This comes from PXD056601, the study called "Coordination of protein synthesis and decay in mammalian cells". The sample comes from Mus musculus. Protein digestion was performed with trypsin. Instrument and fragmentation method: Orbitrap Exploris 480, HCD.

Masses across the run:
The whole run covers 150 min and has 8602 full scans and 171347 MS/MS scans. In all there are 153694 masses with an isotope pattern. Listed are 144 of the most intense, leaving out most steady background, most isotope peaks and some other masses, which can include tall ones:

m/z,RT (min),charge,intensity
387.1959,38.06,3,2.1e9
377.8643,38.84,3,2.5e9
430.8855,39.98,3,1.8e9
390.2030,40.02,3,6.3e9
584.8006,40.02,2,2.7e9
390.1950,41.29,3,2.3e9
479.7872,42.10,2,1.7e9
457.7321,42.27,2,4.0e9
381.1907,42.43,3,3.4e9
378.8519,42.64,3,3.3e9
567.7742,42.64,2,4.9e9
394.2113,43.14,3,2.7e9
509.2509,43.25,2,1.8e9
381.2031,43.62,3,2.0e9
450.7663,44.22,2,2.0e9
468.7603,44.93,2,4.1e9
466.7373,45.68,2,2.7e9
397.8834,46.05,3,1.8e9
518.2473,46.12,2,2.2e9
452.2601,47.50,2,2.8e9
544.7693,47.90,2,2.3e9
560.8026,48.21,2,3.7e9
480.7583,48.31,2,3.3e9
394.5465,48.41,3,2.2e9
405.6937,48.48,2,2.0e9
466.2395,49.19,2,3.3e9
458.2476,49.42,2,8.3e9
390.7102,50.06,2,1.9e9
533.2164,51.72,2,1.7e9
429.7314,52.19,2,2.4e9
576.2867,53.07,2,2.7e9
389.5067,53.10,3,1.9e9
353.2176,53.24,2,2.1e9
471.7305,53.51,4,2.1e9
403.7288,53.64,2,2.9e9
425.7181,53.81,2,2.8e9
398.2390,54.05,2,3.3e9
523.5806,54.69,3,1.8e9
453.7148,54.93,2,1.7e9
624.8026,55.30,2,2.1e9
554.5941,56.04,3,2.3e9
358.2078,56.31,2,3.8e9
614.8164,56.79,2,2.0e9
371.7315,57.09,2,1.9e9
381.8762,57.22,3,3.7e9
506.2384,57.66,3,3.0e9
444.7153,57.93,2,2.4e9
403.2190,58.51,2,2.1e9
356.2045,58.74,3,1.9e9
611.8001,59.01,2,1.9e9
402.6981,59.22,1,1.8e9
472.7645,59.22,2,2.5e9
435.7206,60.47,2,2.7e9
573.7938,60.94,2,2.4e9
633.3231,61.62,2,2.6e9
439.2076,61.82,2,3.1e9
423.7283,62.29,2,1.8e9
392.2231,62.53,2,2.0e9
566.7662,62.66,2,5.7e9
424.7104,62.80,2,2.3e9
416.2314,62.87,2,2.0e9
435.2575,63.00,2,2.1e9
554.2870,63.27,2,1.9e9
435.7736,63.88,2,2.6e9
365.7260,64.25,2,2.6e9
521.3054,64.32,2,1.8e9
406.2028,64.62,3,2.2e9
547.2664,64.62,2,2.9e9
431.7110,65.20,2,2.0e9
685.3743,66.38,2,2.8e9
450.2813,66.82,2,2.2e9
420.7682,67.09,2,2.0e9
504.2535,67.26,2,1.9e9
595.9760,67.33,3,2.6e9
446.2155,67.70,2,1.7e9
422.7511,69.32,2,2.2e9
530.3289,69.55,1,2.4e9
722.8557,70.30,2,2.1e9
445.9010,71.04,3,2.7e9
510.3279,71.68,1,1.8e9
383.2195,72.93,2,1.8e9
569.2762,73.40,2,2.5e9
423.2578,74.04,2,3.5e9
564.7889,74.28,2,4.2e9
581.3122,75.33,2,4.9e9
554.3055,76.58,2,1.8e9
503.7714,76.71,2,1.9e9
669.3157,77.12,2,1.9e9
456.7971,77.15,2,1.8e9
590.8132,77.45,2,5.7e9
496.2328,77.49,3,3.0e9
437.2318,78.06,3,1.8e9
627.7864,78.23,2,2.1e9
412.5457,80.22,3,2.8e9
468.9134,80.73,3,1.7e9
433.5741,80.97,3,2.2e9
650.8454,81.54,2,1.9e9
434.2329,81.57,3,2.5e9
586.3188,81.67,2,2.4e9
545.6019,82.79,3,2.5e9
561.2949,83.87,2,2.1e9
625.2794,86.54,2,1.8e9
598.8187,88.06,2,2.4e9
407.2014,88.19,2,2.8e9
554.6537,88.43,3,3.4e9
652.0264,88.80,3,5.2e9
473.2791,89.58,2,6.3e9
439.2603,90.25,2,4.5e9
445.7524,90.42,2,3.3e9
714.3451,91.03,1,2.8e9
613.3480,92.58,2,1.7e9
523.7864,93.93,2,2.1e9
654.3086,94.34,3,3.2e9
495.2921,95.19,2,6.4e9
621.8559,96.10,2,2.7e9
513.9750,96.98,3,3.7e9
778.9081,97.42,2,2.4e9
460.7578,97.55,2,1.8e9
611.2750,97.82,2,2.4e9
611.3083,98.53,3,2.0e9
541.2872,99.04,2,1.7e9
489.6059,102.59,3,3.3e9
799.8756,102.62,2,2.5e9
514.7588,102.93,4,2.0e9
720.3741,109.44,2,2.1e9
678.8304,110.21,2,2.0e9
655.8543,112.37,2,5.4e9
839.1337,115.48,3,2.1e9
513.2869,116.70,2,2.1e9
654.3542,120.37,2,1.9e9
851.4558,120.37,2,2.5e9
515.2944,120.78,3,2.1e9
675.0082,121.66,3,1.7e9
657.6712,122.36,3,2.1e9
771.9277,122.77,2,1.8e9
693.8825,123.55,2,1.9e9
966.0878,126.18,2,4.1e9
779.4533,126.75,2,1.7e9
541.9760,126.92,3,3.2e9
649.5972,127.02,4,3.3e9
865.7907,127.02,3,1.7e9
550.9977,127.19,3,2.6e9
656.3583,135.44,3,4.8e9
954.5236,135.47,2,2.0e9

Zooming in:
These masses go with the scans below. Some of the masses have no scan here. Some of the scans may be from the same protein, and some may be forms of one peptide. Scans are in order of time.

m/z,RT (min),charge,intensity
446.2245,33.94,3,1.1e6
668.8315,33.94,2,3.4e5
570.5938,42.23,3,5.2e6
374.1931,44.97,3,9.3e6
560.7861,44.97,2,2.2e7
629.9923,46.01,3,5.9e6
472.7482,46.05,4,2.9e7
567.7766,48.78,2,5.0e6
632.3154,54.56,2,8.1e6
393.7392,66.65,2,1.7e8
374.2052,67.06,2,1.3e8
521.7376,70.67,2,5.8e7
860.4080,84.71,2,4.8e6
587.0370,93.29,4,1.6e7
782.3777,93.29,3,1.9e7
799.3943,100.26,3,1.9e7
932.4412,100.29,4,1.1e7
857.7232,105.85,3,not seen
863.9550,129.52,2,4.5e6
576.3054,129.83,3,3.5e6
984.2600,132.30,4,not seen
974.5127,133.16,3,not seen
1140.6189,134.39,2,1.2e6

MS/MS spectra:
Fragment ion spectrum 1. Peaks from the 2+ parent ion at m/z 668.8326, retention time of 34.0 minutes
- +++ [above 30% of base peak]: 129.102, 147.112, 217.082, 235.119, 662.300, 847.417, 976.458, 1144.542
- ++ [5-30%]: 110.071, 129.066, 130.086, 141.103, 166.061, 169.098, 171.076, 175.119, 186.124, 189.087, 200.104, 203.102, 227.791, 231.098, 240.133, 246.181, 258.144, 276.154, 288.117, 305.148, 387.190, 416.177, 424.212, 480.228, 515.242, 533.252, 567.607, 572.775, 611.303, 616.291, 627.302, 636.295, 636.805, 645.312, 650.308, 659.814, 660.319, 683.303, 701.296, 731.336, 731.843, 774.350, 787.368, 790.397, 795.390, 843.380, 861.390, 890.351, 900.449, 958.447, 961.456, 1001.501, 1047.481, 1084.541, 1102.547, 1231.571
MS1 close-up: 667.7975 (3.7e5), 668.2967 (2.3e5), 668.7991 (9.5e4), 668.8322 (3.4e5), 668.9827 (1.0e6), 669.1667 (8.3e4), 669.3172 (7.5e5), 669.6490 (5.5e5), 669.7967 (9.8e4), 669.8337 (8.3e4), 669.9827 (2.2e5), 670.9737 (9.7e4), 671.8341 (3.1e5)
Likeliest peptide: PHTTLHETASSR
Reliability: 0.99
Peaks accounted for: 235.119 b2+; 1144.542 b11-H2O+; 572.775 b11-H2O++; 1102.547 y10+; 787.368 y7+; 1001.501 y9+; 110.071 imm. H; 611.303 y11-H2O++; 1084.541 y10-H2O+; 660.319 parent-NH3++; 175.119 y1+; 900.449 y8+; 650.308 y6+

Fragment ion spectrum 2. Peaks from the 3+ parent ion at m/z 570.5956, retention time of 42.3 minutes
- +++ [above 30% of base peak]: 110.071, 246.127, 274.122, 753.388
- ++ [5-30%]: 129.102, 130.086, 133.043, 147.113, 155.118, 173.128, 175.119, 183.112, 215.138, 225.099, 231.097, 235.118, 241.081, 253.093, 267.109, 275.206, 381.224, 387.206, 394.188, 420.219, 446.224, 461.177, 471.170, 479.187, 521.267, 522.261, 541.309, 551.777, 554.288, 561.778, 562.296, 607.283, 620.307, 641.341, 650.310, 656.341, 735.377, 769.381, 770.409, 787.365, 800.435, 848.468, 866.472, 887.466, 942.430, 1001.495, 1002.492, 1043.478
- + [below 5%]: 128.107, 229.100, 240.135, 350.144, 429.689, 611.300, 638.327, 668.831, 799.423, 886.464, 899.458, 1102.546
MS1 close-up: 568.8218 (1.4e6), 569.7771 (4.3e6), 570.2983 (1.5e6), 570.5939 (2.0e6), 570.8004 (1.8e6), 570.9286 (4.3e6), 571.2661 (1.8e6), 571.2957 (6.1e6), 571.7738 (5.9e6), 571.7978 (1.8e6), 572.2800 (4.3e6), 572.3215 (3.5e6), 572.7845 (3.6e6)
Against scan 1, the neutral mass is about 373.11 Da heavier. Recurring here: that scan's y1+, y6+, y7+, y9+ and y10+.
Likeliest peptide: EEDPHTTLHETASSR
Reliability: 0.99
Peaks accounted for: 110.071 imm. H; 521.267 y5+; 650.310 y6+; 175.119 y1+; 479.187 internal EDPH; 471.170 b4+; 394.188 y7++; 787.365 y7+; 446.224 y12+++; 1001.495 y9+; 241.081 b2-H2O+; 231.097 a2+; 620.307 y11++; 420.219 y4+; 551.777 y10++; 350.144 internal DPH; 1102.546 y10+; 611.300 y11-H2O++; 668.831 y12++

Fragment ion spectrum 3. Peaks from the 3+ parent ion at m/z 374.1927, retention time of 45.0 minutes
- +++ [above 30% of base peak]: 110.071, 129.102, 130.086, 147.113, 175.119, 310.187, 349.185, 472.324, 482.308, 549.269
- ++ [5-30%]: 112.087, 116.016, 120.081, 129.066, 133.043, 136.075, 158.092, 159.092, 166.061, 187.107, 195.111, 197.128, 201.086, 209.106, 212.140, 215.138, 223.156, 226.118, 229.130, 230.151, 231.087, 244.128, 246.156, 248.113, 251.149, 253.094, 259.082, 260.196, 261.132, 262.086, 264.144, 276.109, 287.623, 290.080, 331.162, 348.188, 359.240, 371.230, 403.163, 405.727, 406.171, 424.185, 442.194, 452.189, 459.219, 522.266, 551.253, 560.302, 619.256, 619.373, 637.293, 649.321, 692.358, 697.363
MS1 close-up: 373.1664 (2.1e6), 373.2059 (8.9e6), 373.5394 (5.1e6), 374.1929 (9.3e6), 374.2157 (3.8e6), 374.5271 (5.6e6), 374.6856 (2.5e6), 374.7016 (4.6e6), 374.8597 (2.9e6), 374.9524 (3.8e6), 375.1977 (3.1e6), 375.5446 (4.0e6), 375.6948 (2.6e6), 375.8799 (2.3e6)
Likeliest peptide: KDSQIC[Carbamidomethyl]ELK
Reliability: 0.99
Peaks accounted for: 129.102 y1-H2O+; 147.113 y1+; 130.086 y1-NH3+; 549.269 y4+; 133.043 imm. C(cam); 260.196 y2+; 459.219 b4+; 442.194 b4-NH3+; 371.230 y3-H2O+; 244.128 b2+; 226.118 b2-H2O+; 264.144 y6+++; 331.162 b3+

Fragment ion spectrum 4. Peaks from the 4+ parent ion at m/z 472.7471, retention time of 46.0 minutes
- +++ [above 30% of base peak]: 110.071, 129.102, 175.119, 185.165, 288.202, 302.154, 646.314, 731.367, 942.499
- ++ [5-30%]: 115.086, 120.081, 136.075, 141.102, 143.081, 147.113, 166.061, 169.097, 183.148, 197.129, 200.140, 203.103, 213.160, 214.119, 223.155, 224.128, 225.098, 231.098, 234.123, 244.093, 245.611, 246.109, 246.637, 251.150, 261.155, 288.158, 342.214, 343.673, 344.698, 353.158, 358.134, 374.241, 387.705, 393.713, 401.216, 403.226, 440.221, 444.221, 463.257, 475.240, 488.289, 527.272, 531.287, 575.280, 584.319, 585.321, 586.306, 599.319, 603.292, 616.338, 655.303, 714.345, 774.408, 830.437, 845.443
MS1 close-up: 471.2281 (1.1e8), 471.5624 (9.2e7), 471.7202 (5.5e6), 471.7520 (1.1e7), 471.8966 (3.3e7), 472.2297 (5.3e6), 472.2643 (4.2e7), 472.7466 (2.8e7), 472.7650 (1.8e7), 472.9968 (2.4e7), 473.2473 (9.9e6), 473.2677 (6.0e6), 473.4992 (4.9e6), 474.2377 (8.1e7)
Likeliest peptide: LHSHQLTEPAKDQDLR
Reliability: 0.99
Peaks accounted for: 288.202 y2+; 646.314 y5+; 110.071 imm. H; 942.499 y8+; 302.154 b5++; 175.119 y1+; 531.287 y4+; 251.150 b2+; 774.408 y6+; 845.443 y7+; 655.303 internal PAKDQD; 475.240 b4+; 527.272 y9-H2O++; 603.292 b5+; 387.705 y6++; 403.226 y3+; 223.155 a2+; 353.158 internal SHQ
Probably co-isolated: LVDQNLNK (2+, m/z 472.26): 147.113 y1+; 213.160 b2+; 261.155 y2+; 374.241 y3+; 616.338 y5+; 731.367 y6+; 830.437 y7+

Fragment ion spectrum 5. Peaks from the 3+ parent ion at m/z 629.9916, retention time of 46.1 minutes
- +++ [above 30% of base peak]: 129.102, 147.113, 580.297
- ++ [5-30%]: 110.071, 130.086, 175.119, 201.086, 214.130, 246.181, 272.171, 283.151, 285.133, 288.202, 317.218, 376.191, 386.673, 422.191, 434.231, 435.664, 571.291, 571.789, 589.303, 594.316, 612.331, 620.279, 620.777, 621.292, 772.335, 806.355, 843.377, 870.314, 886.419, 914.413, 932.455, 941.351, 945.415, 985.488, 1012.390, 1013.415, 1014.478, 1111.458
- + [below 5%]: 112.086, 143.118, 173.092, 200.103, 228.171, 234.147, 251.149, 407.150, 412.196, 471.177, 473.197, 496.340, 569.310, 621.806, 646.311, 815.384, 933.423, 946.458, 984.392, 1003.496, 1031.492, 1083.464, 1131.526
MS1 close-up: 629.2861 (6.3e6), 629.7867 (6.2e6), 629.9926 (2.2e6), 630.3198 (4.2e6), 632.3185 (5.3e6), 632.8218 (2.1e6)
The same neutral mass as scan 4, in a different charge state and at about the same time. The peaks in common include that scan's b2+, y1+, y2+ and y5+.
Likeliest peptide: LHSHQLTEPAKDQDLR
Reliability: 0.90
Peaks accounted for: 175.119 y1+; 110.071 imm. H; 288.202 y2+; 946.458 b8+; 251.149 b2+; 112.086 imm. R-NH3; 646.311 y5+

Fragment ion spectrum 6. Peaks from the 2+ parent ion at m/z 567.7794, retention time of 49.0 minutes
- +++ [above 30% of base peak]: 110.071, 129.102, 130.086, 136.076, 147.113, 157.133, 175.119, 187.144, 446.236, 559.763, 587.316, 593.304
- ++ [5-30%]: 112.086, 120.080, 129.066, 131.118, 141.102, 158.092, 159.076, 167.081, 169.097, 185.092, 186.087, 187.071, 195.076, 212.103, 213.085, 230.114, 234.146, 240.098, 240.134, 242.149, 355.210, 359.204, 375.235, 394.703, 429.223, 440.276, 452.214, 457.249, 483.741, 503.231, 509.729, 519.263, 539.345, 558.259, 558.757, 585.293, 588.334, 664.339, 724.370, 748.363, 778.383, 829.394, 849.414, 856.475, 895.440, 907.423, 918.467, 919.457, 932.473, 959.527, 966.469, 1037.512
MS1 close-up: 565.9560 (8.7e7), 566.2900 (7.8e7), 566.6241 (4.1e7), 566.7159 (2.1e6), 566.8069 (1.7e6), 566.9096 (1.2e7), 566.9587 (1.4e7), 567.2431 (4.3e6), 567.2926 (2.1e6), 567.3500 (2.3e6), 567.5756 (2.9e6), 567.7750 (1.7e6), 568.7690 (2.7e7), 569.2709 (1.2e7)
Likeliest peptide: PAAGNHPDSLR
Reliability: 0.90
Peaks accounted for: 110.071 imm. H; 587.316 y5+; 175.119 y1+; 169.097 b2+; 141.102 a2+; 966.469 y9+; 375.235 y3+; 895.440 y8+; 519.263 y10++; 724.370 y6+; 1037.512 y10+; 112.086 imm. R-NH3; 483.741 y9++; 240.134 b3+; 158.092 y1-NH3+

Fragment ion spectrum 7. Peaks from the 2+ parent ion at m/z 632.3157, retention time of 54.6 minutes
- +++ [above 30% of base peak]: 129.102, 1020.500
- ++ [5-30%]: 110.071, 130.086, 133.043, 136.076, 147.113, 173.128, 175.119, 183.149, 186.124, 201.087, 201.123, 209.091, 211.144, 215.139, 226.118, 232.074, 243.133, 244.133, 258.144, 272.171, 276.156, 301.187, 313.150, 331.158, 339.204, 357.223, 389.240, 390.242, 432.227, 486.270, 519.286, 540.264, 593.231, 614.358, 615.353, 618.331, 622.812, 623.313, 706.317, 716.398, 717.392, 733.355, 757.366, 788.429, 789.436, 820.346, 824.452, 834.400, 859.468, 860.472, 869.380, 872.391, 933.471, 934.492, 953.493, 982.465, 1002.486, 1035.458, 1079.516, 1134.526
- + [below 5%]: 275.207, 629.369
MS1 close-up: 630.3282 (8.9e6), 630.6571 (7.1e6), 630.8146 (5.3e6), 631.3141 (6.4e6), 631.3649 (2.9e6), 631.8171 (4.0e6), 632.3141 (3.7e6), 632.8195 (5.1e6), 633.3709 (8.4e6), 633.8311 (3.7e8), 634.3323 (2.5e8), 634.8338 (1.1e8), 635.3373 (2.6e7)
Likeliest peptide: DKSVTDSVMGPK
Reliability: 0.99
Peaks accounted for: 129.102 y1-H2O+; 1020.500 y10+; 834.400 y8+; 147.113 y1+; 226.118 b2-H2O+; 933.471 y9+; 301.187 y3+; 130.086 y1-NH3+; 432.227 y4+; 733.355 y7+; 623.313 parent-H2O++; 618.331 y6+; 331.158 b3+; 1002.486 y10-H2O+; 313.150 b3-H2O+

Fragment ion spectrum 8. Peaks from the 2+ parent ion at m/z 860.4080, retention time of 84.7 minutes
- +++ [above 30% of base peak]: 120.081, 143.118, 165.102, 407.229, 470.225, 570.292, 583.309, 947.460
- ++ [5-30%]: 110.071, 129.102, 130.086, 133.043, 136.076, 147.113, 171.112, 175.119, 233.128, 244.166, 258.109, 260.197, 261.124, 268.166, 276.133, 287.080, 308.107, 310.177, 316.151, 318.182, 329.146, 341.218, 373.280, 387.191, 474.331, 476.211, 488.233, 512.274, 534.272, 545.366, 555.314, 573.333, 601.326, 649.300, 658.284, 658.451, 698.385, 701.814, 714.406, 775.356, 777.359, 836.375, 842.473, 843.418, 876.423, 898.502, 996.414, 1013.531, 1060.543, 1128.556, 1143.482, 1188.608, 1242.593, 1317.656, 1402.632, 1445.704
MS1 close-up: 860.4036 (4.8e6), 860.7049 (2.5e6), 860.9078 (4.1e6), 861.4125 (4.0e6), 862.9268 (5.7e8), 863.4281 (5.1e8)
Likeliest peptide: GIFC[Carbamidomethyl]NDDSIKYPYK
Reliability: 0.99
Peaks accounted for: 120.081 imm. F; 407.229 y3+; 143.118 a2+; 570.292 y4+; 129.102 y1-H2O+; 147.113 y1+; 133.043 imm. C(cam); 1242.593 y10+; 310.177 y2+; 171.112 b2+; 316.151 internal DSI; 698.385 y5+; 775.356 y12++; 1402.632 y11+; 136.076 imm. Y; 1128.556 y9+; 701.814 y11++; 130.086 y1-NH3+; 318.182 b3+; 1013.531 y8+; 898.502 y7+

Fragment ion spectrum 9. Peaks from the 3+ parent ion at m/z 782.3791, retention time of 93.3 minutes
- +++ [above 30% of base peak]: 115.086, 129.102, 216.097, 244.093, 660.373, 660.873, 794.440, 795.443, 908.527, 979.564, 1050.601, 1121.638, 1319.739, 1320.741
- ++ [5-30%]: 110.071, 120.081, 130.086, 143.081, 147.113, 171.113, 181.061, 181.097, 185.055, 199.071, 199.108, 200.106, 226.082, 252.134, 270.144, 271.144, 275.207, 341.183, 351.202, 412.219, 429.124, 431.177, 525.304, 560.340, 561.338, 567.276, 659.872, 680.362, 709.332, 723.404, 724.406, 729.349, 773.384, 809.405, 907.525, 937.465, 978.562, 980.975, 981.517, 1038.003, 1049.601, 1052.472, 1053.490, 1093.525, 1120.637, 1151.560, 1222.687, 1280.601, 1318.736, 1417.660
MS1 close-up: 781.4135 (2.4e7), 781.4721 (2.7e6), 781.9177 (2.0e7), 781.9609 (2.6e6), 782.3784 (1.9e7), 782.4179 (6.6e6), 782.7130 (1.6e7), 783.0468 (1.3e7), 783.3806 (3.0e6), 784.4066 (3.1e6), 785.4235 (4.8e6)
Likeliest peptide: AAQDSDLVKHEVDQELTDGFK
Reliability: 0.99
Peaks accounted for: 115.086 a2+; 129.102 y1-H2O+; 351.202 y3+; 143.081 b2+; 147.113 y1+; 1038.003 y18++; 1417.660 y12+; 937.465 y8+; 567.276 y5+; 1151.560 y10+; 1280.601 y11+; 773.384 y13++; 709.332 y12++; 680.362 y6+; 130.086 y1-NH3+; 1093.525 y19-NH3++; 110.071 imm. H; 271.144 b3+; 809.405 y7+; 120.081 imm. F; 431.177 internal DSDL

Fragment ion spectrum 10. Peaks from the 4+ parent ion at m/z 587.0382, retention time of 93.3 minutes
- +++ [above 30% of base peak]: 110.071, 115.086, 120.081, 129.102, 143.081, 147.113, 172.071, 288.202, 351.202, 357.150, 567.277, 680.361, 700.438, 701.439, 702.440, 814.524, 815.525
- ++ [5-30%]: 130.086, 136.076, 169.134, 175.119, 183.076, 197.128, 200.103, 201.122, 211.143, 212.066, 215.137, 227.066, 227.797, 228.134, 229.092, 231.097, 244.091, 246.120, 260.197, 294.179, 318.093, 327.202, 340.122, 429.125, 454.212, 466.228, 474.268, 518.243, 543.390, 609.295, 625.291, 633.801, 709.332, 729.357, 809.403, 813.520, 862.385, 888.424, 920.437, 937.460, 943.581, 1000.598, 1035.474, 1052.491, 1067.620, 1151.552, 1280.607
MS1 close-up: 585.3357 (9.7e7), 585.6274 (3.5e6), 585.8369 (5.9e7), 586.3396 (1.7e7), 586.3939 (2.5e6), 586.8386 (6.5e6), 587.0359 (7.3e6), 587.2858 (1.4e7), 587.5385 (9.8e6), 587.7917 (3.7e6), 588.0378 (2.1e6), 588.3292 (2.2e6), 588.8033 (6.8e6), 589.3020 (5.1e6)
The same neutral mass as scan 9, at another charge and at about the same time. The peaks in common include scan 9's y3+, y5+, y6+, y7+, y8+, y10+, y11+ and y12++.
Likeliest peptide: AAQDSDLVKHEVDQELTDGFK
Reliability: 0.99
Peaks accounted for: 115.086 a2+; 120.081 imm. F; 567.277 y5+; 129.102 y1-H2O+; 351.202 y3+; 680.361 y6+; 143.081 b2+; 147.113 y1+; 110.071 imm. H; 466.228 y4+; 809.403 y7+; 1052.491 y9+; 130.086 y1-NH3+; 920.437 y8-NH3+; 937.460 y8+; 318.093 internal DSD; 709.332 y12++; 1280.607 y11+; 294.179 y2+; 1151.552 y10+

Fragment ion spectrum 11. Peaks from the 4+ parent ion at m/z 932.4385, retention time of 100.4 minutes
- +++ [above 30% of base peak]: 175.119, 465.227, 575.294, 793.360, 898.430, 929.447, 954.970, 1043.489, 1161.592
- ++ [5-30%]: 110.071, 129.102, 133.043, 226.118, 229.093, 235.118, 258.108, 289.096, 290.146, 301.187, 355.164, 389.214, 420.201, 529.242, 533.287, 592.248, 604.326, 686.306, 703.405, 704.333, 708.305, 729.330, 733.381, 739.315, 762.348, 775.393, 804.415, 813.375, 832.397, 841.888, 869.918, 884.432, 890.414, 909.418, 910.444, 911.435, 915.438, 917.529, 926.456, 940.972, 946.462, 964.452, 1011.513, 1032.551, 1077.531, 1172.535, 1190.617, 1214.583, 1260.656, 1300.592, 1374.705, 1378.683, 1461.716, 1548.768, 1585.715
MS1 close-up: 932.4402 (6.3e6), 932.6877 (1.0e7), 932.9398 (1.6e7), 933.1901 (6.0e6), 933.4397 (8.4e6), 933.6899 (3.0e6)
Likeliest peptide: GLPHNQDFPAHENQPLLLTSGC[Carbamidomethyl]QENPQEWVDR
Reliability: 0.99
Peaks accounted for: 929.447 y7+; 793.360 b14++; 954.970 b17++; 898.430 b16++; 575.294 y4+; 1043.489 y8+; 175.119 y1+; 465.227 y7++; 704.333 y5+; 1011.513 b18++; 290.146 y2+; 389.214 y3+; 1172.535 y9+; 226.118 internal QP; 133.043 imm. C(cam); 832.397 y6+; 355.164 internal PQE; 909.418 b8+; 946.462 b17-NH3++; 1300.592 y10+; 762.348 b7+; 592.248 internal PHNQD; 841.888 b15++; 289.096 internal C[Carbamidomethyl]Q; 258.108 internal QE; 235.118 internal PH; 529.242 b14+++; 729.330 b13++; 1585.715 b14+; 911.435 y7-H2O+; 110.071 imm. H; 739.315 internal PHNQDF
Probably co-isolated: NNSSSNVEDTIVALNMR (2+, m/z 932.44): 229.093 b2+; 420.201 y3+; 533.287 y4+; 604.326 y5+; 917.529 y8+; 1032.551 y9+; 1161.592 y10+; 1260.656 y11+; 1374.705 y12+; 1548.768 y14+

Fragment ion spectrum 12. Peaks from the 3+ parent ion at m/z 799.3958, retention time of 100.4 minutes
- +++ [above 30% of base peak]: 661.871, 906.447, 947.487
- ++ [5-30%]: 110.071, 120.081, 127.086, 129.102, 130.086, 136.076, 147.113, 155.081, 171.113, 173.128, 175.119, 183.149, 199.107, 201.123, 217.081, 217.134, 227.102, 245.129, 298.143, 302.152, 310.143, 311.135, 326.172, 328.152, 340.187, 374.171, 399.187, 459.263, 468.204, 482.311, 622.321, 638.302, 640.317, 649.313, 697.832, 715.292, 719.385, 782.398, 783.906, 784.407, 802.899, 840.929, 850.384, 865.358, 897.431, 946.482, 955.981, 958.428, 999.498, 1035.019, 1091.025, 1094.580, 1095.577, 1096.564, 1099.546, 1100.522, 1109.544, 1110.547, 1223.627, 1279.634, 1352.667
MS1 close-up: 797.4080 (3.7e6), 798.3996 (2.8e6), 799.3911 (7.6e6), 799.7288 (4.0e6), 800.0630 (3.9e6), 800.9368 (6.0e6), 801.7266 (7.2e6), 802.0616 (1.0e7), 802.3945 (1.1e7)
Likeliest peptide: TPEASVMNEDPISNLC[Carbamidomethyl]RPPLR
Reliability: 0.99
Peaks accounted for: 661.871 y11++; 906.447 y15++; 227.102 internal PE; 1035.019 y18++; 999.498 y17++; 199.107 b2+; 1099.546 y19++; 840.929 y14++; 955.981 y16++; 175.119 y1+; 171.113 a2+; 328.152 b3+; 326.172 internal DPI; 1095.577 y9-NH3+; 719.385 y12++; 482.311 y4+; 201.123 internal IS; 310.143 b3-H2O+; 784.407 y13++ M+1; 173.128 internal IS-CO; 468.204 b5-H2O+; 1094.580 y9-H2O+; 783.906 y13++; 1091.025 y19-NH3++; 399.187 b4+

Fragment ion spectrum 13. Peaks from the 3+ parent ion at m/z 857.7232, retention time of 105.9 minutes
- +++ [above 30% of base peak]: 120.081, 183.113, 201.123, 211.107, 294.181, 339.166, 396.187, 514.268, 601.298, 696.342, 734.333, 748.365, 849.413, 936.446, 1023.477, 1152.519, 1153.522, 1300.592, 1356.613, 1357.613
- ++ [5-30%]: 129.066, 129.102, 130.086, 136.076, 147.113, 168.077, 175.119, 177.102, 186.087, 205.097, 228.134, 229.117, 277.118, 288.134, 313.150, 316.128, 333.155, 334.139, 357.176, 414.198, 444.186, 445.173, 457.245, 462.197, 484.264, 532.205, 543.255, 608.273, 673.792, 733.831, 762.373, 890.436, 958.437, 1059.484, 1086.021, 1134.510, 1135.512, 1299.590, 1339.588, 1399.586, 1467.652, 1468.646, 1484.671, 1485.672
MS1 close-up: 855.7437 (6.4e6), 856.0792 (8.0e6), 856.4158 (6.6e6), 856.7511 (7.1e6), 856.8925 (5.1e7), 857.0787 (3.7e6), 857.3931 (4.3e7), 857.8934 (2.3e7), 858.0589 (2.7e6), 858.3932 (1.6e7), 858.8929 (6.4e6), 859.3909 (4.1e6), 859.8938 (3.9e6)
Likeliest peptide: TRDEFLQYAC[Carbamidomethyl]DITFDPDTAHR
Reliability: 0.90
Peaks accounted for: 120.081 imm. F; 696.342 y6+; 136.076 imm. Y; 890.436 b7+; 1059.484 y9+; 1399.586 b11+; 958.437 y8+; 484.264 y4+; 175.119 y1+; 762.373 b6+
Probably co-isolated: EVQGFESSTFSGYFK (2+, m/z 856.89): 147.113 y1+; 229.117 b2+; 294.181 y2+; 357.176 b3+; 414.198 b4+; 457.245 y3+; 514.268 y4+; 601.298 y5+; 748.365 y6+; 849.413 y7+; 936.446 y8+; 1023.477 y9+; 1152.519 y10+; 1299.590 y11+; 1356.613 y12+; 1484.671 y13+

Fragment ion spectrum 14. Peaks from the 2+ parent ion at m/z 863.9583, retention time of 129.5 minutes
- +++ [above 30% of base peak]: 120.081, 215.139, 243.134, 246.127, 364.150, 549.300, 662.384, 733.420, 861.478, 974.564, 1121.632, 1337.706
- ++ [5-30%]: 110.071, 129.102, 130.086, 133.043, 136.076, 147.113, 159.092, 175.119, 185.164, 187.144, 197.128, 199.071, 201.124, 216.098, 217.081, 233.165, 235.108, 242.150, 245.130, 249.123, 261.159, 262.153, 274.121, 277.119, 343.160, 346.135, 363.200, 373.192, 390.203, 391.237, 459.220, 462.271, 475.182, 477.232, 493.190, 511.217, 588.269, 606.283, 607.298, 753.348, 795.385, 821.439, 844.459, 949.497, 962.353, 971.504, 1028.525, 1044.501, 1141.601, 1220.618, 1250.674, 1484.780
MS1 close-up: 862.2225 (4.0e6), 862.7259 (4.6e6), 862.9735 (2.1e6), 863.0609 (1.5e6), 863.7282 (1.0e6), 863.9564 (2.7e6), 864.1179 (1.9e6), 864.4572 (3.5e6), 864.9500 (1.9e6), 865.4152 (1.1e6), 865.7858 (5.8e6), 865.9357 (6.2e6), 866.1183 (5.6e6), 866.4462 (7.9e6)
Likeliest peptide: IEFSEFIQALSVTSR
Reliability: 0.90
Peaks accounted for: 861.478 y8+; 243.134 b2+; 974.564 y9+; 120.081 imm. F; 1121.632 y10+; 733.420 y7+; 215.139 a2+; 549.300 y5+; 662.384 y6+; 1337.706 y12+; 364.150 internal EFS; 1250.674 y11+; 175.119 y1+; 1484.780 y13+; 363.200 y3+; 390.203 b3+; 844.459 y8-NH3+; 235.108 internal FS; 277.119 internal EF; 459.220 b4-H2O+; 201.124 internal LS; 462.271 y4+; 242.150 internal IQ; 511.217 internal FSEF; 199.071 internal SE-H2O; 753.348 b6+; 606.283 b5+; 249.123 internal EF-CO; 477.232 b4+; 233.165 internal FI-CO; 588.269 b5-H2O+; 217.081 internal SE; 261.159 internal FI; 262.153 y2+; 493.190 internal EFSE

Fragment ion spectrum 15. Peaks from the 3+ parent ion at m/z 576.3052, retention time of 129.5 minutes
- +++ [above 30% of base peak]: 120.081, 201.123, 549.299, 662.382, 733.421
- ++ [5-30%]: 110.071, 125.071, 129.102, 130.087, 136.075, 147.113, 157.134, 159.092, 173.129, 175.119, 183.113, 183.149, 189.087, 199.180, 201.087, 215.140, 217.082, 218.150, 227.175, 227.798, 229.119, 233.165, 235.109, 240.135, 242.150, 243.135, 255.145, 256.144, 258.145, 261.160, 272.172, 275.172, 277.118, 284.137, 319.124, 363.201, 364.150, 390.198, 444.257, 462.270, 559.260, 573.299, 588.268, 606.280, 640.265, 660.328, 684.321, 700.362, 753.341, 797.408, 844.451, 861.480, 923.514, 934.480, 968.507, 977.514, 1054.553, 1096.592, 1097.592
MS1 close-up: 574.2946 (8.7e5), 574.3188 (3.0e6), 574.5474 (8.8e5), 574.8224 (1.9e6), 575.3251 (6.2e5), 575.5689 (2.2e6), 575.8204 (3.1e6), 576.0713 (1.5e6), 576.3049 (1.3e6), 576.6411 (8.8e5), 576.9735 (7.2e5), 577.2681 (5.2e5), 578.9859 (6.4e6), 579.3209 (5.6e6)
The same neutral mass as scan 14, at another charge and at about the same time. Shared peaks include scan 14's b6+, y1+, y3+, y4+, y5+, y6+, y7+ and y8+.
Likeliest peptide: IEFSEFIQALSVTSR
Reliability: 0.99
Peaks accounted for: 120.081 imm. F; 549.299 y5+; 733.421 y7+; 662.382 y6+; 201.123 internal LS; 175.119 y1+; 861.480 y8+; 444.257 y4-H2O+; 243.135 b2+; 462.270 y4+; 215.140 a2+; 364.150 internal EFS; 363.201 y3+; 390.198 b3+; 753.341 b6+; 844.451 y8-NH3+; 217.082 internal SE; 242.150 internal IQ; 233.165 internal FI-CO; 235.109 internal FS; 277.118 internal EF; 606.280 b5+; 173.129 internal LS-CO; 189.087 internal TS; 261.160 internal FI; 183.113 internal LS-H2O; 588.268 b5-H2O+

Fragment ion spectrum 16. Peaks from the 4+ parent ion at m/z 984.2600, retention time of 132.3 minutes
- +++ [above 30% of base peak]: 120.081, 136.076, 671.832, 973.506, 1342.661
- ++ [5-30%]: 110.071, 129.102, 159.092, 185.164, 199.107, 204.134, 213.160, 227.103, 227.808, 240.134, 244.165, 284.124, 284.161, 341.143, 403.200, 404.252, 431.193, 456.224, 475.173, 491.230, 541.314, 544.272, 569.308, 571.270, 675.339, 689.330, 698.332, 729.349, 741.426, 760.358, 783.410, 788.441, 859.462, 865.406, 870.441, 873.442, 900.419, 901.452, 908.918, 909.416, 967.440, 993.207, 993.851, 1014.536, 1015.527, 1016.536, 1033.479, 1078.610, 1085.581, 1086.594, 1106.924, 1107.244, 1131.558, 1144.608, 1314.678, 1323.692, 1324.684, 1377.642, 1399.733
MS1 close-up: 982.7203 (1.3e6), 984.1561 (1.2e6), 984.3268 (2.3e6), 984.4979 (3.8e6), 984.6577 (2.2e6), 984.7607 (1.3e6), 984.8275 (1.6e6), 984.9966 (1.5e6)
Likeliest peptide: STLLATIQEHGYPTINLGIVGDNPDDLLNALNEGISR
Reliability: 0.60
Peaks accounted for: 136.076 imm. Y; 973.506 y9+; 110.071 imm. H; 1314.678 b12+; 675.339 y6+; 1086.594 y10+; 859.462 y8+; 544.272 y5-NH3+; 788.441 y7+; 870.441 b16++; 284.161 b3-H2O+

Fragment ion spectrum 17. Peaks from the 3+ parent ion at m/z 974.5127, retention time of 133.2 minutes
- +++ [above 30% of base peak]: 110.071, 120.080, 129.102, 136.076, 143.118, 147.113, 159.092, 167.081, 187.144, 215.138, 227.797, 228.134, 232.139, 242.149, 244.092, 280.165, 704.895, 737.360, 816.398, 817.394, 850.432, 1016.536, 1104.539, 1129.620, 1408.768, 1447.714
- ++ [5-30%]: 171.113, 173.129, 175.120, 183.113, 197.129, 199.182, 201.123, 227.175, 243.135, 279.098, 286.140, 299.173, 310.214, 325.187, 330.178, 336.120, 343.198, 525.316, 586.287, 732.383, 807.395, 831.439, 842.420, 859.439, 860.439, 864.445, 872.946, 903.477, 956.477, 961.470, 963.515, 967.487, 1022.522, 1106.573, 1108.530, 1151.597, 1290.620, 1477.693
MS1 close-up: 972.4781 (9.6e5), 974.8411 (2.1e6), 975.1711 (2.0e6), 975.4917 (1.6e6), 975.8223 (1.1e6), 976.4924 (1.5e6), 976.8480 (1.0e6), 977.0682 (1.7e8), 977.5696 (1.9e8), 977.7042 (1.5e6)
Likeliest peptide: LTLQEFQEGSKADPSIVQALSLYDGLV
Reliability: 0.60
Peaks accounted for: 136.076 imm. Y; 120.080 imm. F; 215.138 b2+; 1447.714 b13+; 816.398 b15++; 187.144 a2+; 336.120 internal YDG; 1022.522 y20-H2O++; 286.140 internal DGL; 310.214 b3-H2O+; 872.946 b16++; 299.173 internal VQA; 325.187 internal TLQ-H2O; 197.129 b2-H2O+; 343.198 internal TLQ; 864.445 b16-NH3++; 807.395 b15-H2O++; 860.439 b7+; 732.383 b6+

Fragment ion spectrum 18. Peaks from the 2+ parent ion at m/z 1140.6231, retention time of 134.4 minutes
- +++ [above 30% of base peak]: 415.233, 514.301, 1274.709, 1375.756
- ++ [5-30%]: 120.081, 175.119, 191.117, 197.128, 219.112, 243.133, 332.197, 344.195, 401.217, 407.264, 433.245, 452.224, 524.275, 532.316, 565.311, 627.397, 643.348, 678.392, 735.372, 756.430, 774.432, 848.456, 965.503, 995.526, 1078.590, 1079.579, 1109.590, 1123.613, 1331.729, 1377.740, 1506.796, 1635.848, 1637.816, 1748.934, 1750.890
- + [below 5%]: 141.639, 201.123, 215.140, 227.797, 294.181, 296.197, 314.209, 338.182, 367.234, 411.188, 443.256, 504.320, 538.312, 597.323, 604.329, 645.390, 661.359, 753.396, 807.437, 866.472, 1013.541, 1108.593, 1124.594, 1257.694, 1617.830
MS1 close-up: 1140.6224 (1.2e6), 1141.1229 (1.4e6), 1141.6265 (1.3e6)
Likeliest peptide: AFITVLEMTPVLGTEIINYR
Reliability: 0.99
Peaks accounted for: 1274.709 y11+; 415.233 b4-H2O+; 514.301 b5-H2O+; 1375.756 y12+; 1506.796 y13+; 965.503 y8+; 1635.848 y14+; 219.112 b2+; 1748.934 y15+; 433.245 b4+; 532.316 b5+; 1078.590 y9+; 452.224 y3+; 191.117 a2+; 332.197 b3+; 565.311 y4+; 120.081 imm. F; 678.392 y5+; 175.119 y1+; 774.432 b7+; 197.128 internal PV; 243.133 internal LE; 756.430 b7-H2O+; 661.359 y5-NH3+; 296.197 internal ITV-H2O; 201.123 internal TV; 215.140 internal IT; 504.320 a5+; 338.182 y2+; 314.209 internal ITV; 807.437 y6+; 597.323 internal PVLGTE; 645.390 b6+; 367.234 internal PVLG; 1617.830 y14-H2O+; 1257.694 y11-NH3+

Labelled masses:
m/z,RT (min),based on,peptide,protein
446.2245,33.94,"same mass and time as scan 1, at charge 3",PHTTLHETASSR,Plpp1
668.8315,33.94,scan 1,PHTTLHETASSR,Plpp1
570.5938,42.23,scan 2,EEDPHTTLHETASSR,Plpp1
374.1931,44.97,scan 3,KDSQIC[Carbamidomethyl]ELK,Manf
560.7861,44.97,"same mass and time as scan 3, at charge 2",KDSQIC[Carbamidomethyl]ELK,Manf
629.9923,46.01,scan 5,LHSHQLTEPAKDQDLR,Trim16
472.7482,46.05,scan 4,LHSHQLTEPAKDQDLR,Trim16
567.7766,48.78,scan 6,PAAGNHPDSLR,Tor1aip1
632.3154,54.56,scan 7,DKSVTDSVMGPK,Apaf1
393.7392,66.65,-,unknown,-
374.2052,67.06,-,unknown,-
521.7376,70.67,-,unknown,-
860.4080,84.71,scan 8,GIFC[Carbamidomethyl]NDDSIKYPYK,Plpp1
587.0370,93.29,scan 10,AAQDSDLVKHEVDQELTDGFK,Tor1aip1
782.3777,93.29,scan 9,AAQDSDLVKHEVDQELTDGFK,Tor1aip1
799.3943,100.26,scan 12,TPEASVMNEDPISNLC[Carbamidomethyl]RPPLR,Tor1aip1
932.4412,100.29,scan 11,GLPHNQDFPAHENQPLLLTSGC[Carbamidomethyl]QENPQEWVDR,Tor1aip1
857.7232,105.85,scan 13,TRDEFLQYAC[Carbamidomethyl]DITFDPDTAHR,Trim16
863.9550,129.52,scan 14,IEFSEFIQALSVTSR,Ncs1
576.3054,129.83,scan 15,IEFSEFIQALSVTSR,Ncs1
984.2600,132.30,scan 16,STLLATIQEHGYPTINLGIVGDNPDDLLNALNEGISR (uncertain),"Gphn, if the peptide is right"
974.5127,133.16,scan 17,LTLQEFQEGSKADPSIVQALSLYDGLV (uncertain),"Ncs1, if the peptide is right"
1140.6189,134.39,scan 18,AFITVLEMTPVLGTEIINYR,Gphn

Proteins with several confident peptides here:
- Scans 1, 2 and 8: 3 peptides of Phospholipid phosphatase 1 (Plpp1, Q61469). These scans cover residues 37-50 and 261-275 of its 283 residues.
- Scans 4, 5 and 13: 2 peptides of Tripartite motif-containing protein 16 (Trim16, Q99PP9). These scans cover residues 105-120 and 356-376 of its 556 residues.
- Scans 6, 9, 10, 11 and 12: 4 peptides of Torsin-1A-interacting protein 1 (Tor1aip1, Q921T2). These scans cover residues 180-200, 264-306 and 462-482 of its 595 residues.